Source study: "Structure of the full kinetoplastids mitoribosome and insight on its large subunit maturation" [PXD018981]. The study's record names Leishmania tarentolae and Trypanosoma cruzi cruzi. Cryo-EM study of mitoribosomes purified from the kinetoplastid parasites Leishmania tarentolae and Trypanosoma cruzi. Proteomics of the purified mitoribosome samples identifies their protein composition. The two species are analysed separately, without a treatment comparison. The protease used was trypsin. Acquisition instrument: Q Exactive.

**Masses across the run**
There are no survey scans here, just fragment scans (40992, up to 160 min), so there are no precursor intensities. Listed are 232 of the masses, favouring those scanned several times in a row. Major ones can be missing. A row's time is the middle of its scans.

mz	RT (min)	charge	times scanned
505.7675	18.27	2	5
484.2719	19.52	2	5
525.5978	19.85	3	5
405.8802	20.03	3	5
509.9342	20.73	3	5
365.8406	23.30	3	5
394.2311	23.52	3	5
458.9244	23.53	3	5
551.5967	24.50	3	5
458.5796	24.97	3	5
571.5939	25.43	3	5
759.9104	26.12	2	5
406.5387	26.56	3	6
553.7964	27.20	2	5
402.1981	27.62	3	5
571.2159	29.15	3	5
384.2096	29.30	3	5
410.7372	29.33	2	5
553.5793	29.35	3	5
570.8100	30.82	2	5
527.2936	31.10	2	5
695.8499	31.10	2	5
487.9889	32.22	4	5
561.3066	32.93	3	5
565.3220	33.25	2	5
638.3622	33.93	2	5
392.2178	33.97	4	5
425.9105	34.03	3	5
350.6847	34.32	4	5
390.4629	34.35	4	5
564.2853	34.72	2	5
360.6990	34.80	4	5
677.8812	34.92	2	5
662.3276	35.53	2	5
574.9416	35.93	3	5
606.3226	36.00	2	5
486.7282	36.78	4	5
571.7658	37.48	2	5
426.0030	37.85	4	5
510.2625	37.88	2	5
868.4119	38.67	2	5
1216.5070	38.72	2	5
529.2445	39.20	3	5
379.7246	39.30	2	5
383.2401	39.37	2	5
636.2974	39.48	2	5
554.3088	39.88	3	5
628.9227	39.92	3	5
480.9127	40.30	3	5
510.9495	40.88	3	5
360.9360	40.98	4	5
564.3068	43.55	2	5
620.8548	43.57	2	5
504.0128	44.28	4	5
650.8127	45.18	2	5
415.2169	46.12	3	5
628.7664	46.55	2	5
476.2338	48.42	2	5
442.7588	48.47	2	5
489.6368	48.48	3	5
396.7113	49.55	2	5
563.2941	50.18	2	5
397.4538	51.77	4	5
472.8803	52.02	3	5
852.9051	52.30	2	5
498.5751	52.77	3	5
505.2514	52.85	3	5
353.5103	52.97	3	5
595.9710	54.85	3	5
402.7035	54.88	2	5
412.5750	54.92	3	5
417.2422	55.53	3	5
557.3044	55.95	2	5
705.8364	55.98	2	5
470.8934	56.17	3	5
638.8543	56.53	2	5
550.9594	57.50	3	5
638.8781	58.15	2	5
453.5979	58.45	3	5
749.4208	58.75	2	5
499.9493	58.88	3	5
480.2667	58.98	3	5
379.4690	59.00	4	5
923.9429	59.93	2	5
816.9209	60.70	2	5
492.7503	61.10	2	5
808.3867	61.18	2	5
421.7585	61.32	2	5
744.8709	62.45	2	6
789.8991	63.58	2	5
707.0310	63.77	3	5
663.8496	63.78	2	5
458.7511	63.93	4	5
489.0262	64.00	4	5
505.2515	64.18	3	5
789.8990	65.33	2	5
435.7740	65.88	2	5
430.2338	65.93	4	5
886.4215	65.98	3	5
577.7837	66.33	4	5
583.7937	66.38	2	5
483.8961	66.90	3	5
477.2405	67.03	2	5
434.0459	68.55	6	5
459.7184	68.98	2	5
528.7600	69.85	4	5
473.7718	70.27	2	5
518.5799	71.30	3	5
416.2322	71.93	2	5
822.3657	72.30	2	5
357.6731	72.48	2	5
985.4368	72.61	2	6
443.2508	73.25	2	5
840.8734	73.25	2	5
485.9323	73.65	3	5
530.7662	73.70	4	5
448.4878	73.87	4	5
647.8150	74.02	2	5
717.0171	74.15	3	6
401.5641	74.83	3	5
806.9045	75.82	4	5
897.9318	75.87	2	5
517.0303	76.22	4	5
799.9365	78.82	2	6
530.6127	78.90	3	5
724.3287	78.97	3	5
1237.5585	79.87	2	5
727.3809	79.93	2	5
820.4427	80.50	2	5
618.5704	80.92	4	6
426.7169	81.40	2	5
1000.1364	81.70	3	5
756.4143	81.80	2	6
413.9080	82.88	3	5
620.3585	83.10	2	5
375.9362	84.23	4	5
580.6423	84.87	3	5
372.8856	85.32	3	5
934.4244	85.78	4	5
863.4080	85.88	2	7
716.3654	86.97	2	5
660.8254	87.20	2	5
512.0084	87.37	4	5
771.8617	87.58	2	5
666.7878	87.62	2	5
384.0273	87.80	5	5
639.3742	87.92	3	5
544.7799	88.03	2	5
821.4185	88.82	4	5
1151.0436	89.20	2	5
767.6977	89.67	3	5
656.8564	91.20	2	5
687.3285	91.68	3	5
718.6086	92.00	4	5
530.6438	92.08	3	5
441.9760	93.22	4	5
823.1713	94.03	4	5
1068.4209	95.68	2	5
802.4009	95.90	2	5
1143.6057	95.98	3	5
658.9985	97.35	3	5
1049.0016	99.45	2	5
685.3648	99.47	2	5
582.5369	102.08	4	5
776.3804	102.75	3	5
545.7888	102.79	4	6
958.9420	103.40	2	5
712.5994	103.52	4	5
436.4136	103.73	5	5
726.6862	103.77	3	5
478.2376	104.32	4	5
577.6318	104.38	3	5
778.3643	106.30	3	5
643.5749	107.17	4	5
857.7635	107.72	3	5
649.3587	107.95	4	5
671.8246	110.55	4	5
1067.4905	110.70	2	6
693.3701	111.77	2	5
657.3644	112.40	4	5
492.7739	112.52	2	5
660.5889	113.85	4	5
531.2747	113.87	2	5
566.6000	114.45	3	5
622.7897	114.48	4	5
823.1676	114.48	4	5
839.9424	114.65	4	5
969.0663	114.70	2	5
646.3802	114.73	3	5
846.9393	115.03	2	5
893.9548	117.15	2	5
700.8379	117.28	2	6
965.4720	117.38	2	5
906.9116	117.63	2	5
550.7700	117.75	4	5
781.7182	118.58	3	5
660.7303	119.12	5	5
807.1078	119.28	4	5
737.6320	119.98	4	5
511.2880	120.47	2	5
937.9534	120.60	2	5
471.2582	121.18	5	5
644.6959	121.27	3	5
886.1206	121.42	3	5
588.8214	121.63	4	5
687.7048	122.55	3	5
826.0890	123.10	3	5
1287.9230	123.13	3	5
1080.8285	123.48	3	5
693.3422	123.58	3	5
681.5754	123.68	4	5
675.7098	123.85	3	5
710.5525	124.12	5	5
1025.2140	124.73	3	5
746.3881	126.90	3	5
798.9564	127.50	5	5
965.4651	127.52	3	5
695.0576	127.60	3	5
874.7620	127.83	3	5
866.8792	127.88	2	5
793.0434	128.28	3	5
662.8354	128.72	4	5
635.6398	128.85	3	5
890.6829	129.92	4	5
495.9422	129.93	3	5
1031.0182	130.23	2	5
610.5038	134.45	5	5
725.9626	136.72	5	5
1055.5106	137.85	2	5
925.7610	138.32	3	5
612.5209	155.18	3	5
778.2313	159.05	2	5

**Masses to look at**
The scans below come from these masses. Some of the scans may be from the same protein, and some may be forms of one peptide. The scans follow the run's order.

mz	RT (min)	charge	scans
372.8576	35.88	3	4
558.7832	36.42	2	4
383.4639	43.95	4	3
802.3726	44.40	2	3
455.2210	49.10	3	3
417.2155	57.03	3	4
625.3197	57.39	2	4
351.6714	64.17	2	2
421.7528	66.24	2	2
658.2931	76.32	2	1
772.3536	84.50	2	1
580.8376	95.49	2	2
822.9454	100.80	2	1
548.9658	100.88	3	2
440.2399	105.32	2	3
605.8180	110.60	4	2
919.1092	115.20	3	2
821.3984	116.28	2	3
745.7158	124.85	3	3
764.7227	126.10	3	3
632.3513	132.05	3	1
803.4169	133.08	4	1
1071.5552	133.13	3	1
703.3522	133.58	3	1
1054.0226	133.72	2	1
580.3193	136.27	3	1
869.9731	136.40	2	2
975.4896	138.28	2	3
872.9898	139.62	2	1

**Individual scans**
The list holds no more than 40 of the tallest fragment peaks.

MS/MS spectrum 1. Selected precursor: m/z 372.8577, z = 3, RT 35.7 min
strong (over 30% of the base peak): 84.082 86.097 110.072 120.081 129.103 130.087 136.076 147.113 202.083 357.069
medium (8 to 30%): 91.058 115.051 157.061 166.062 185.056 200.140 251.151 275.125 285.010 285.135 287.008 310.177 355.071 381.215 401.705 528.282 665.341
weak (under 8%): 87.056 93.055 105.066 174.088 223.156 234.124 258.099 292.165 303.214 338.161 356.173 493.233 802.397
Interpretation: SNIHHFAYK
Conf.: 99%
Annotated peaks: imm. H (110.072), imm. K-NH3 (84.082), y1-H2O (129.103), imm. Y (136.076), imm. L/I (86.097), y1 (147.113), y1-NH3 (130.087), imm. F (120.081), b2 (202.083), y5 (665.341), y2 (310.177), y4 (528.282), y3 (381.215), internal IH (251.151), internal HH (275.125), internal HF (285.135), b2-NH3 (185.056), y6++ (401.705), a2 (174.088), imm. N (87.056), internal HFA (356.173), y6 (802.397), internal IH-CO (223.156), y2-H2O (292.165), internal HHFA (493.233)

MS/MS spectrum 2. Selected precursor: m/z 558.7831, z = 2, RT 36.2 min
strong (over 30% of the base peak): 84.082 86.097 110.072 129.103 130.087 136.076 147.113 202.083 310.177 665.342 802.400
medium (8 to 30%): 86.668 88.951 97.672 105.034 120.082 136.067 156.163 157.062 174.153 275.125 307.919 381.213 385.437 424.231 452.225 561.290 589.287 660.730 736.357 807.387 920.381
Same neutral mass as scan 1, in a different charge state. Shared peaks include that scan's b2, y1, y2, y3, y5 and y6.
Interpretation: SNIHHFAYK
Conf.: 99%
Annotated peaks: imm. K-NH3 (84.082), imm. H (110.072), y1-H2O (129.103), y1 (147.113), b2 (202.083), y1-NH3 (130.087), y2 (310.177), imm. L/I (86.097), imm. Y (136.076), y5 (665.342), y6 (802.400), b7 (807.387), imm. F (120.082), b4 (452.225), internal HH (275.125), b6 (736.357), y3 (381.213), a5 (561.290), a4 (424.231), b5 (589.287)

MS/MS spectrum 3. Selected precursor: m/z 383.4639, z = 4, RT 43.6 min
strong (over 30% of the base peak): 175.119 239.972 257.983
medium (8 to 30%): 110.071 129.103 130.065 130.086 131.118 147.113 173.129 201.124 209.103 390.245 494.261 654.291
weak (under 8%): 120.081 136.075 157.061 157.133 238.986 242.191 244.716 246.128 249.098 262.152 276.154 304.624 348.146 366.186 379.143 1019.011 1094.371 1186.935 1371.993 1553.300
Interpretation: none found

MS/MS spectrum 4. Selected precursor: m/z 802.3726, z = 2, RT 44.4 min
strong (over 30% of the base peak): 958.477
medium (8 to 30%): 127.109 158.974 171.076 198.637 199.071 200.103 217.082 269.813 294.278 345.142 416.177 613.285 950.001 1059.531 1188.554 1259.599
Interpretation: SEQAETPGAC(cam)VQQAK
Conf.: 90%
Annotated peaks: y9 (958.477), y10 (1059.531), b3 (345.142), b4 (416.177), b2 (217.082), y12 (1259.599), internal QA (200.103), y11 (1188.554), b2-H2O (199.071)

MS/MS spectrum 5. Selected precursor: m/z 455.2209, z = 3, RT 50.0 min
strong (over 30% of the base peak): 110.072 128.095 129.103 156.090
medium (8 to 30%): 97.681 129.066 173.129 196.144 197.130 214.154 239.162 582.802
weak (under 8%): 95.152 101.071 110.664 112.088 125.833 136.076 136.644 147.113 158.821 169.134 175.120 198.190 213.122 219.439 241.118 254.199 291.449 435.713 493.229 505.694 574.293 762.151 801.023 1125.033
Interpretation: unassigned

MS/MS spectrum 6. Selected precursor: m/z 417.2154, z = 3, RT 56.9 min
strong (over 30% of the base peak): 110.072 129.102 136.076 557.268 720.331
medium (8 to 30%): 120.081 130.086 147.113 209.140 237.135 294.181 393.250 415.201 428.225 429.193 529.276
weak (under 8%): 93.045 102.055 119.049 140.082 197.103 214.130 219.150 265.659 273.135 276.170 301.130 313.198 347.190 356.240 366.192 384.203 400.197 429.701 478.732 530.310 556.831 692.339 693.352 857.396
Interpretation: GRVDEYHVFK
Conf.: 99%
Annotated peaks: imm. H (110.072), imm. Y (136.076), y1-H2O (129.102), b6 (720.331), b5 (557.268), y1-NH3 (130.086), b4 (428.225), y1 (147.113), imm. F (120.081), y2 (294.181), internal HV (237.135), y3 (393.250), internal HV-CO (209.140), a5 (529.276), y4 (530.310), a6 (692.339), y4++ (265.659), imm. E (102.055), b2-NH3 (197.103), b7 (857.396), b2 (214.130), internal YH (301.130), internal YHV (400.197), b8++ (478.732), y5++ (347.190), y2-H2O (276.170), internal HVF (384.203), b3 (313.198), internal YH-CO (273.135)

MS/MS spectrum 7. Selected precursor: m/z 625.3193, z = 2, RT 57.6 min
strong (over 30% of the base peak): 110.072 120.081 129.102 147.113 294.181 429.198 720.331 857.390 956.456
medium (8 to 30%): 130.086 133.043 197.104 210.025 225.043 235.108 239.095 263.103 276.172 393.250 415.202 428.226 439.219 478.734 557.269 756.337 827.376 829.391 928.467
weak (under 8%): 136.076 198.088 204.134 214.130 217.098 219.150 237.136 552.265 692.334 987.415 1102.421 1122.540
Same neutral mass as scan 6, at another charge. Recurring here: that scan's b4, b5, b6, b7, b8++, y1, y2 and y3.
Interpretation: GRVDEYHVFK
Conf.: 99%
Annotated peaks: y2 (294.181), imm. H (110.072), imm. F (120.081), b6 (720.331), b7++ (429.198), y1 (147.113), b7 (857.390), y1-H2O (129.102), b8 (956.456), a8 (928.467), y3 (393.250), y1-NH3 (130.086), b8++ (478.734), y2-H2O (276.172), b4 (428.226), a7 (829.391), b2-NH3 (197.104), b5 (557.269), imm. Y (136.076), b2 (214.130), b9++ (552.265), a6 (692.334), internal HV (237.136)

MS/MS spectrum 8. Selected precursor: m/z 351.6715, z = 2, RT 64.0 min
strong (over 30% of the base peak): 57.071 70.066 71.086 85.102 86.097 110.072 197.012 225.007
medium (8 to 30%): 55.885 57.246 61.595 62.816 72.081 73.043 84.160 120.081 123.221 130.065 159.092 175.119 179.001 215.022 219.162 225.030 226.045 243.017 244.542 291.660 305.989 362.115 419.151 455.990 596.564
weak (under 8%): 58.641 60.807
Interpretation: unknown

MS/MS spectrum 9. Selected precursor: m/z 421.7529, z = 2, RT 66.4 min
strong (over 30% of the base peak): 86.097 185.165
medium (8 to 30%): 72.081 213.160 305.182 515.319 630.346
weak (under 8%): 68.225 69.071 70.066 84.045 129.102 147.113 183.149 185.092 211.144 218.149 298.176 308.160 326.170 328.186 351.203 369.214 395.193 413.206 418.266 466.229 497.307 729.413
Interpretation: IVDPLSAK
Conf.: 99%
Annotated peaks: imm. L/I (86.097), a2 (185.165), y5 (515.319), y6 (630.346), imm. V (72.081), y3 (305.182), b2 (213.160), y7 (729.413), imm. P (70.066), internal PLS (298.176), y1-H2O (129.102), internal DPLS (413.206), internal DPL (326.170), internal PL (211.144), y2 (218.149), y1 (147.113), y4 (418.266), b3 (328.186), internal PLSA (369.214), y5-H2O (497.307), internal PL-CO (183.149)

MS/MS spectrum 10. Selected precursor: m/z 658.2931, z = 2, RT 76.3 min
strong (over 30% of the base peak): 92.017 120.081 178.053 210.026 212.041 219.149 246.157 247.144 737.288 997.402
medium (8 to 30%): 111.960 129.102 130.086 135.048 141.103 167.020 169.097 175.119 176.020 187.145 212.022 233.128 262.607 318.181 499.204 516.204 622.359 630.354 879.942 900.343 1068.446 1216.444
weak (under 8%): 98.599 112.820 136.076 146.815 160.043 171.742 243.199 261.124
Interpretation: unassigned

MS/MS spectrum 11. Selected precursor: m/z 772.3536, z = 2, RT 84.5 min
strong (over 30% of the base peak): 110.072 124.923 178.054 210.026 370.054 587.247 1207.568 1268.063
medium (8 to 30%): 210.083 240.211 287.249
Interpretation: unassigned

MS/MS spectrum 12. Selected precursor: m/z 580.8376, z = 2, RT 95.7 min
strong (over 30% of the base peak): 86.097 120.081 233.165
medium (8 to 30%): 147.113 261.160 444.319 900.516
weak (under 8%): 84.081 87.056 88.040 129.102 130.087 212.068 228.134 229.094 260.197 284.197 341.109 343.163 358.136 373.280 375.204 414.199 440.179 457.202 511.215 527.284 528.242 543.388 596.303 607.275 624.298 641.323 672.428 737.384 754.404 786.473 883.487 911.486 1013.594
Interpretation: FINNEVALIK
Conf.: 99%
Annotated peaks: imm. F (120.081), a2 (233.165), imm. L/I (86.097), y8 (900.516), y1 (147.113), b2 (261.160), y4 (444.319), y2 (260.197), y7 (786.473), y1-H2O (129.102), y1-NH3 (130.087), y5 (543.388), y8-NH3 (883.487), internal NNE (358.136), y3 (373.280), y6 (672.428), imm. K-NH3 (84.081), internal NN (229.094), internal NNEV (457.202), imm. N (87.056), internal VAL (284.197), y9 (1013.594), b3 (375.204), internal IN (228.134), internal NEVA (414.199), internal NEV (343.163)

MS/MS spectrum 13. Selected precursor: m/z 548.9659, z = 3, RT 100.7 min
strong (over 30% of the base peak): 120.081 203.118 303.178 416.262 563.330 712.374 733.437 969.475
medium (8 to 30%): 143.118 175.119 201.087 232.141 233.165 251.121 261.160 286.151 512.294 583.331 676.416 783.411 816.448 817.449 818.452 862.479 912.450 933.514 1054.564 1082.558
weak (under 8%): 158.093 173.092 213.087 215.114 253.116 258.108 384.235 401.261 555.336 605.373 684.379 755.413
Interpretation: RLNQAEAEGIFLAGR
Conf.: 99%
Annotated peaks: y5 (563.330), imm. F (120.081), b9 (969.475), y7 (733.437), b6 (712.374), y4 (416.262), y3 (303.178), b5 (583.331), b4 (512.294), b7 (783.411), internal AE (201.087), internal IF-CO (233.165), y1 (175.119), y2 (232.141), y8 (862.479), y9 (933.514), y6 (676.416), b8 (912.450), internal IF (261.160), b10 (1082.558), a10 (1054.564), y3-NH3 (286.151), internal AE-CO (173.092), y1-NH3 (158.093), a5 (555.336), internal AEG (258.108), a6 (684.379), y2-NH3 (215.114), a7 (755.413), b3 (384.235)

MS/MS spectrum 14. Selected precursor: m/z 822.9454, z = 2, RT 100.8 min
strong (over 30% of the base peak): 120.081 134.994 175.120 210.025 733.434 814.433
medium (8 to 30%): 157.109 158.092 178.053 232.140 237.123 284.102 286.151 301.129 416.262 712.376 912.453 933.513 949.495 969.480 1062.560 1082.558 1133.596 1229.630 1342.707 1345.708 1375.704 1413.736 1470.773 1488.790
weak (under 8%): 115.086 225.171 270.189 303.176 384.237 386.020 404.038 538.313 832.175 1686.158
Same neutral mass as scan 13, in a different charge state and at about the same time. The peaks in common include that scan's b9, b10, y1, y2, y3, y4, y7 and y9.
Interpretation: RLNQAEAEGIFLAGR
Conf.: 99%
Annotated peaks: prec-NH3++ (814.433), y1 (175.120), imm. F (120.081), y7 (733.434), y14 (1488.790), b6 (712.376), b10 (1082.558), b8 (912.453), y3-NH3 (286.151), b14 (1470.773), b9 (969.480), b11 (1229.630), y1-NH3 (158.092), y9 (933.513), b12 (1342.707), y1-H2O (157.109), y11 (1133.596), y13 (1375.704), b13 (1413.736), y10 (1062.560), y4 (416.262), y2 (232.140), b2 (270.189), y3 (303.176), b3 (384.237)

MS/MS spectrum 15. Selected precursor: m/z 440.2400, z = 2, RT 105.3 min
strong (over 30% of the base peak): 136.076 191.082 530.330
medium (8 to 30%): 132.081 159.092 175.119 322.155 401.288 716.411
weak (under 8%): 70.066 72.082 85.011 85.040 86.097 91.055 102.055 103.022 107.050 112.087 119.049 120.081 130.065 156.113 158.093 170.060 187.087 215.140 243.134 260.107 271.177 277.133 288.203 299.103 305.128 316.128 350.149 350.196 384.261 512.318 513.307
Interpretation: no confident match

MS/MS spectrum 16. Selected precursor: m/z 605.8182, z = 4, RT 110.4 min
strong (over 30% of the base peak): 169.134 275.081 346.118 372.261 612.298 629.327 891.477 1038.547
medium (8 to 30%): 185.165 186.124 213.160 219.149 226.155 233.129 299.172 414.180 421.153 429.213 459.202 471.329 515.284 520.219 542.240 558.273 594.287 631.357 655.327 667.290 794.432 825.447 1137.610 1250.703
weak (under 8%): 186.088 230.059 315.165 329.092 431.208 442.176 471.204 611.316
Interpretation: GKESLNPVC(cam)NALVFPYC(cam)VPKK
Conf.: 99%
Annotated peaks: y7 (891.477), b6 (629.327), internal C(cam)NA (346.118), y8 (1038.547), y3 (372.261), internal C(cam)N (275.081), b6-NH3 (612.298), internal C(cam)NAL (459.202), y9 (1137.610), internal PK (226.155), internal NAL (299.172), y5 (631.357), b2 (186.124), internal PYC(cam)V (520.219), internal PYC(cam) (421.153), internal PVC(cam)NA (542.240), b5 (515.284), y6 (794.432), internal PVC(cam)NAL (655.327), y10 (1250.703), internal LV (213.160), internal LV-CO (185.165), y4 (471.329), b8 (825.447), b3 (315.165), internal NA (186.088), b6-H2O (611.316), internal NPVC(cam) (471.204)

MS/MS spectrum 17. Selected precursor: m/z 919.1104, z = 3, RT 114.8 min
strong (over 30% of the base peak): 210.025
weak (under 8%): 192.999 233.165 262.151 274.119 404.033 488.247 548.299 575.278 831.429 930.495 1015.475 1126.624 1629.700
Interpretation: GSFALTMHTDYEEFPVVQKSPESR
Conf.: 90%
Annotated peaks: y10 (1126.624), y5 (575.278), y7 (831.429), b14 (1629.700), y2 (262.151), y8 (930.495), y17-H2O++ (1015.475), y4 (488.247), b3-H2O (274.119)

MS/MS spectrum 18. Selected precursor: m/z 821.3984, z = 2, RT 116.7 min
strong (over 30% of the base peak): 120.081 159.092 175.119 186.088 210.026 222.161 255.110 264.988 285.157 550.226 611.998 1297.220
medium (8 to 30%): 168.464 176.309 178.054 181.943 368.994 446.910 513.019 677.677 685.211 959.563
Interpretation: not identified

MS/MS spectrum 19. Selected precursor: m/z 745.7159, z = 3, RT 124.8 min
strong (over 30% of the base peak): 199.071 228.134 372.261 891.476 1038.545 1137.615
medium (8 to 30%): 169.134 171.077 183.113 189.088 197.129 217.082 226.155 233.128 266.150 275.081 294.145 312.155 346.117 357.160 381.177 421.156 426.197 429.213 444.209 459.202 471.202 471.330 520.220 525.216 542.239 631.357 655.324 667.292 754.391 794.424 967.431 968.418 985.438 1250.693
Against scan 16, the neutral mass is about 185.12 Da lighter. Recurring here: that scan's y3, y4, y5, y6, y7, y8, y9 and y10. Moved by the same mass: that scan's b6 to 444.209 (b4 here).
Interpretation: ESLNPVC(cam)NALVFPYC(cam)VPKK
Conf.: 99%
Annotated peaks: y7 (891.476), y8 (1038.545), y3 (372.261), y9 (1137.615), internal LN (228.134), b2-H2O (199.071), internal PVC(cam)NA (542.239), internal PK (226.155), b3-H2O (312.155), internal PV-CO (169.134), internal C(cam)NA (346.117), b2 (217.082), internal PVC(cam)NAL (655.324), internal PVC(cam) (357.160), y10 (1250.693), internal PYC(cam)V (520.220), internal PYC(cam) (421.156), b9 (985.438), y5 (631.357), a2 (189.088), y6 (794.424), b9-NH3 (968.418), internal C(cam)NAL (459.202), internal C(cam)N (275.081), b9-H2O (967.431), y4 (471.330), b4 (444.209), internal PV (197.129), b4-H2O (426.197), internal NPVC(cam) (471.202)

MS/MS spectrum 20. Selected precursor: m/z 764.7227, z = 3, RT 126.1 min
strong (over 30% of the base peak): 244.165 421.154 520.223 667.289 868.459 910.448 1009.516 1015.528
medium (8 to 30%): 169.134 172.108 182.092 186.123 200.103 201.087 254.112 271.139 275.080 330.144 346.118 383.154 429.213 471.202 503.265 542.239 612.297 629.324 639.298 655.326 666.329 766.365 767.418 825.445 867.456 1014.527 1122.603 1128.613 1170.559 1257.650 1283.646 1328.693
Relative to scan 16, the neutral mass is about 128.10 Da lighter. The peaks in common include scan 16's b2, b6 and b8. Moved by the same mass: that scan's y3 to 244.165 (y2 here), y5 to 503.265 (y4 here), y6 to 666.329 (y5 here), y8 to 910.448 (y7 here), y9 to 1009.516 (y8 here).
Interpretation: GKESLNPVC(cam)NALVFPYC(cam)VPK
Conf.: 90%
Annotated peaks: y7 (910.448), y8 (1009.516), internal PYC(cam) (421.154), internal PYC(cam)V (520.223), y2 (244.165), internal PVC(cam)NA (542.239), b6 (629.324), b11 (1170.559), internal C(cam)NA (346.118), y9 (1122.603), b6-NH3 (612.297), b2 (186.123), b8 (825.445), y5 (666.329), b12 (1283.646), internal NPVC(cam) (471.202), internal PVC(cam)NAL (655.326), y4 (503.265)

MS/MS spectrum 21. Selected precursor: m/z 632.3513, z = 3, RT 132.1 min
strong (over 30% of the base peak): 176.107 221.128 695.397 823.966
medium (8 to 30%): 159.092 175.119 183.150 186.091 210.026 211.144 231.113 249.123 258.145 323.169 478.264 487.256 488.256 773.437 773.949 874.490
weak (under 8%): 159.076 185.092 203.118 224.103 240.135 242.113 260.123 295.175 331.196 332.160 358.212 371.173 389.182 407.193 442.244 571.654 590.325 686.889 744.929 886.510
Interpretation: FTTGVPLFEITALSSRR
Conf.: 90%
Annotated peaks: y12++ (695.397), a2 (221.128), y15++ (823.966), b2 (249.123), y14++ (773.437), b2-H2O (231.113), y1 (175.119), internal PL-CO (183.150), internal PL (211.144), y16++ (874.490), internal TGV (258.145), b5-H2O (488.256), internal PLFE (487.256), b4-H2O (389.182), b3-H2O (332.160), internal TTG-H2O (242.113), y13++ (744.929), internal TG (159.076), y10++ (590.325), y12-NH3++ (686.889), internal TTG (260.123), b4 (407.193), y8-NH3 (886.510), internal TGV-H2O (240.135), internal PLF (358.212)

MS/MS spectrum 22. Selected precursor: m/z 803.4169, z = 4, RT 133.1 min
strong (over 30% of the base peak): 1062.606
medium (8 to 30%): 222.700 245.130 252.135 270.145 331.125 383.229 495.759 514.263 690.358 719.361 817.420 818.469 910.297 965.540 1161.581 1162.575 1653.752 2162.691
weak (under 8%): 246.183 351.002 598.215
Interpretation: ASSSTTSATHDAHGATAVPTAIIPFSSLWVVK
Conf.: 60%
Alternative assignments: something unlisted (40%)
Annotated peaks: y9 (1062.606), b18 (1653.752), internal PTA-H2O (252.135), internal PTAI (383.229), y7 (818.469), internal PTA (270.145), y8 (965.540), internal PF (245.130), y2 (246.183)

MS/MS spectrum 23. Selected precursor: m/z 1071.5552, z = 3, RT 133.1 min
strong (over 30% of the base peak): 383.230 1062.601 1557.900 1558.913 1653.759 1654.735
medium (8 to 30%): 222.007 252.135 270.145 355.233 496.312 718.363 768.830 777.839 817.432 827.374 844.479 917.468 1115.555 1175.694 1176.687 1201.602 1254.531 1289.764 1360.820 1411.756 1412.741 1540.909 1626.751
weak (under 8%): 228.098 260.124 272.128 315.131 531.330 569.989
Interpretation: ASSSTTSATHDAHGATAVPTAIIPFSSLWVVK at M+2
Conf.: 60%
Alternative assignments: something unlisted (40%)
Annotated peaks: y9 (1062.601), y14 isotope (1558.913), y14 (1557.900), internal PTAI (383.230), b18 (1653.759), internal PTAII (496.312), y10 (1175.694), internal PTA (270.145), b18++ (827.374), b17++ (777.839), internal PTA-H2O (252.135), b17-H2O++ (768.830), b13 (1254.531), b4-H2O (315.131), y4 (531.330), b3-H2O (228.098), internal TSA (260.124)

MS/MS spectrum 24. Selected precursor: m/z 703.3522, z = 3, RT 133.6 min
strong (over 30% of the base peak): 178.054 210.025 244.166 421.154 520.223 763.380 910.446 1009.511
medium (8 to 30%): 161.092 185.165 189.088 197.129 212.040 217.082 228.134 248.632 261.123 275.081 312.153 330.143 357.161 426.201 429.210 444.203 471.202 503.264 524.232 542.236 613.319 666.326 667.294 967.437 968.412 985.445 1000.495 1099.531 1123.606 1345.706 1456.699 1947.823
Interpretation: ESLNPVC(cam)NALVFPYC(cam)VPK at M+1
Conf.: 99%
Annotated peaks: y6 (763.380), y2 (244.166), y7 (910.446), internal PYC(cam)V (520.223), internal PYC(cam) (421.154), y8 (1009.511), internal PVC(cam)NA (542.236), b9-NH3 (968.412), b9 (985.445), internal NPVC(cam) (471.202), internal PY (261.123), b4-H2O (426.201), y5 (666.326), b3-H2O (312.153), b9-H2O (967.437), b2 (217.082), internal C(cam)N (275.081), b4 (444.203), y4 (503.264), internal LN (228.134), a2 (189.088), internal PVC(cam) (357.161), internal PV (197.129), b5-NH3 (524.232)

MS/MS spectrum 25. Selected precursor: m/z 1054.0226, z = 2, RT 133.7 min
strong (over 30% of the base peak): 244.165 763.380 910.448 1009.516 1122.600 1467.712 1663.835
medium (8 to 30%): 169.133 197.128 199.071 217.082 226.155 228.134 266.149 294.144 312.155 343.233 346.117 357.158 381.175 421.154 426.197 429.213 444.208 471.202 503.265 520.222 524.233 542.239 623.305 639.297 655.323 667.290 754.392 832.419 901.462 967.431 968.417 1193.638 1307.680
Relative to scan 19, this peptide measures about 128.10 Da lighter. Recurring here: scan 19's b2 and b4. Moved by the same mass: that scan's y3 to 244.165 (y2 here), y4 to 343.233 (y3 here), y5 to 503.265 (y4 here), y7 to 763.380 (y6 here), y8 to 910.448 (y7 here).
Interpretation: ESLNPVC(cam)NALVFPYC(cam)VPK
Conf.: 99%
Annotated peaks: y6 (763.380), y7 (910.448), y2 (244.165), y8 (1009.516), y12 (1467.712), y14 (1663.835), y9 (1122.600), internal PYC(cam)V (520.222), internal PV-CO (169.133), b3-H2O (312.155), internal PVC(cam)NA (542.239), internal PYC(cam) (421.154), y11 (1307.680), internal LN (228.134), y10 (1193.638), b4-H2O (426.197), b4 (444.208), internal PVC(cam) (357.158), internal PVC(cam)NAL (655.323), b9-NH3 (968.417), b2-H2O (199.071), y4 (503.265), internal NPVC(cam) (471.202), b9-H2O (967.431), b2 (217.082), internal C(cam)NA (346.117), internal PV (197.128), y3 (343.233), b5-NH3 (524.233), b6-NH3 (623.305), y14++ (832.419), y2-H2O (226.155)

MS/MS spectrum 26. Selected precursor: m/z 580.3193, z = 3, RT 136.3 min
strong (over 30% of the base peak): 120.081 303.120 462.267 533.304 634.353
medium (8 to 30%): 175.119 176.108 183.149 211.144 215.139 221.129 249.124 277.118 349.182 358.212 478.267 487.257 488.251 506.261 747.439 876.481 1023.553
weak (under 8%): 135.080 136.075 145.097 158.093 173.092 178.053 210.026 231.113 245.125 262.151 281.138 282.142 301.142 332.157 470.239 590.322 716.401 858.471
Interpretation: FTTGVPLFEITALSSR
Conf.: 99%
Annotated peaks: imm. F (120.081), y6 (634.353), y5 (533.304), y4 (462.267), y7 (747.439), y3 (349.182), internal PLFE (487.257), a2 (221.129), internal PL (211.144), internal PL-CO (183.149), b5-H2O (488.251), internal FE (277.118), y8 (876.481), y1 (175.119), y9 (1023.553), b5 (506.261), b2 (249.124), internal PLF (358.212), internal IT (215.139), a5 (478.267), internal TA-CO (145.097), internal TA (173.092), b7 (716.401), b3-H2O (332.157), b2-H2O (231.113), y2-NH3 (245.125), y2 (262.151), y1-NH3 (158.093), y8-H2O (858.471)

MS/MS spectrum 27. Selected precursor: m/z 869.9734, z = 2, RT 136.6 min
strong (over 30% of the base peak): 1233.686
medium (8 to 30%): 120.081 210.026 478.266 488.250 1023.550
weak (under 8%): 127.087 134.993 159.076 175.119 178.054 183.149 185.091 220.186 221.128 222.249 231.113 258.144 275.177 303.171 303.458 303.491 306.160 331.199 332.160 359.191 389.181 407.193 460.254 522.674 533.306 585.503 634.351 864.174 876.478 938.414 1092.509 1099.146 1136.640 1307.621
The same neutral mass as scan 26, in a different charge state and at about the same time. Recurring here: that scan's y1, y5, y6, y8 and y9.
Interpretation: FTTGVPLFEITALSSR
Conf.: 99%
Annotated peaks: y11 (1233.686), imm. F (120.081), b5-H2O (488.250), y9 (1023.550), b4-H2O (389.181), b4 (407.193), a2 (221.128), y1 (175.119), y8 (876.478), b2-H2O (231.113), b3-H2O (332.160), internal TGV (258.144), y10 (1136.640), internal TG (159.076), y5 (533.306), y6 (634.351), internal TTGV (359.191)

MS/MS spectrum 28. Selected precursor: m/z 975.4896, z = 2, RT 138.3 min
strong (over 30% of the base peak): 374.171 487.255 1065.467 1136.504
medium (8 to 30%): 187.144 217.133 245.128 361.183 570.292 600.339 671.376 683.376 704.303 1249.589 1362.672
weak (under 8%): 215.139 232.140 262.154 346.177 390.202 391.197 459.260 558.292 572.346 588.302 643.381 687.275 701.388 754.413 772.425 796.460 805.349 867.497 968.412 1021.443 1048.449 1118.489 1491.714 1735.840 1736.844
Interpretation: SGTSATMVKSDAAKTPANGR
Conf.: 60%
Alternative assignments: something unlisted (40%)
Annotated peaks: b11 (1065.467), b12 (1136.504), y2 (232.140), y3 (346.177), b11-NH3 (1048.449)

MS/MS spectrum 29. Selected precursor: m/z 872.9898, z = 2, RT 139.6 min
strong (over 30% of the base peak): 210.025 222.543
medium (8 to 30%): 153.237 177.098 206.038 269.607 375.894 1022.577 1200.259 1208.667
Interpretation: (pyro)-QALLQSVDHLLQLQR
Conf.: 60%
Alternative assignments: something unlisted (40%)
Annotated peaks: y8 (1022.577), y10 (1208.667)

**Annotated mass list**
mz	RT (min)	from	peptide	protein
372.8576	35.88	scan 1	SNIHHFAYK	Uncharacterized protein (A0A640KDJ8)
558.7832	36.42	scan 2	SNIHHFAYK	Uncharacterized protein (A0A640KDJ8)
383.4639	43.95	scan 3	unknown	-
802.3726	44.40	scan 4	SEQAETPGAC(cam)VQQAK	Uncharacterized protein (A0A640KWM2)
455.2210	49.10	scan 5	unknown	-
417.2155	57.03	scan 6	GRVDEYHVFK	Uncharacterized protein (A0A640KDJ8)
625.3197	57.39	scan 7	GRVDEYHVFK	Uncharacterized protein (A0A640KDJ8)
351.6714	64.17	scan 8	unknown	-
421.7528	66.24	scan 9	IVDPLSAK	Uncharacterized protein (A0A640KWH9)
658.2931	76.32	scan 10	unknown	-
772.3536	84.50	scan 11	unknown	-
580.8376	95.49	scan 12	FINNEVALIK	Uncharacterized protein (A0A640KDJ8)
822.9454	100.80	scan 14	RLNQAEAEGIFLAGR	Uncharacterized protein (A0A640KDJ8)
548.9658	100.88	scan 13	RLNQAEAEGIFLAGR	Uncharacterized protein (A0A640KDJ8)
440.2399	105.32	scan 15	unknown	-
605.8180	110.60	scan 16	GKESLNPVC(cam)NALVFPYC(cam)VPKK	Uncharacterized protein (A0A640KWH9)
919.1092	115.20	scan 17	GSFALTMHTDYEEFPVVQKSPESR	Uncharacterized protein (A0A640KDJ8)
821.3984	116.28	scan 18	unknown	-
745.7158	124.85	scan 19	ESLNPVC(cam)NALVFPYC(cam)VPKK	Uncharacterized protein (A0A640KWH9)
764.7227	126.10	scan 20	GKESLNPVC(cam)NALVFPYC(cam)VPK	Uncharacterized protein (A0A640KWH9)
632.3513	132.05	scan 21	FTTGVPLFEITALSSRR	Uncharacterized protein (A0A640KDJ8)
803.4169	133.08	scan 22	ASSSTTSATHDAHGATAVPTAIIPFSSLWVVK (uncertain)	Uncharacterized protein (A0A640KWM2), if the peptide is right
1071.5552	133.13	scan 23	ASSSTTSATHDAHGATAVPTAIIPFSSLWVVK at M+2 (uncertain)	Uncharacterized protein (A0A640KWM2), if the peptide is right
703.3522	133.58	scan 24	ESLNPVC(cam)NALVFPYC(cam)VPK at M+1	Uncharacterized protein (A0A640KWH9)
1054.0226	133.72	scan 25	ESLNPVC(cam)NALVFPYC(cam)VPK	Uncharacterized protein (A0A640KWH9)
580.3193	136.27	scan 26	FTTGVPLFEITALSSR	Uncharacterized protein (A0A640KDJ8)
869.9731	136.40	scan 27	FTTGVPLFEITALSSR	Uncharacterized protein (A0A640KDJ8)
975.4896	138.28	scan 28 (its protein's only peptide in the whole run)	SGTSATMVKSDAAKTPANGR (uncertain)	Uncharacterized protein (A0A640KNC8), if the peptide is right (rests on one peptide)
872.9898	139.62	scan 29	(pyro)-QALLQSVDHLLQLQR (uncertain)	Uncharacterized protein (A0A640KWM2), if the peptide is right

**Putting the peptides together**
- Scans 1, 2, 6, 7, 12, 13, 14, 17, 21, 26 and 27: 7 peptides of Uncharacterized protein (LtaPh_1409300, A0A640KDJ8). These scans cover residues 37-46, 78-101, 107-146 and 159-168 of its 168 residues.
- Scans 9, 16, 19, 20, 24 and 25: 5 peptides of Uncharacterized protein (LtaPh_3663500, A0A640KWH9). These scans cover residues 138-158 and 165-172 of its 185 residues.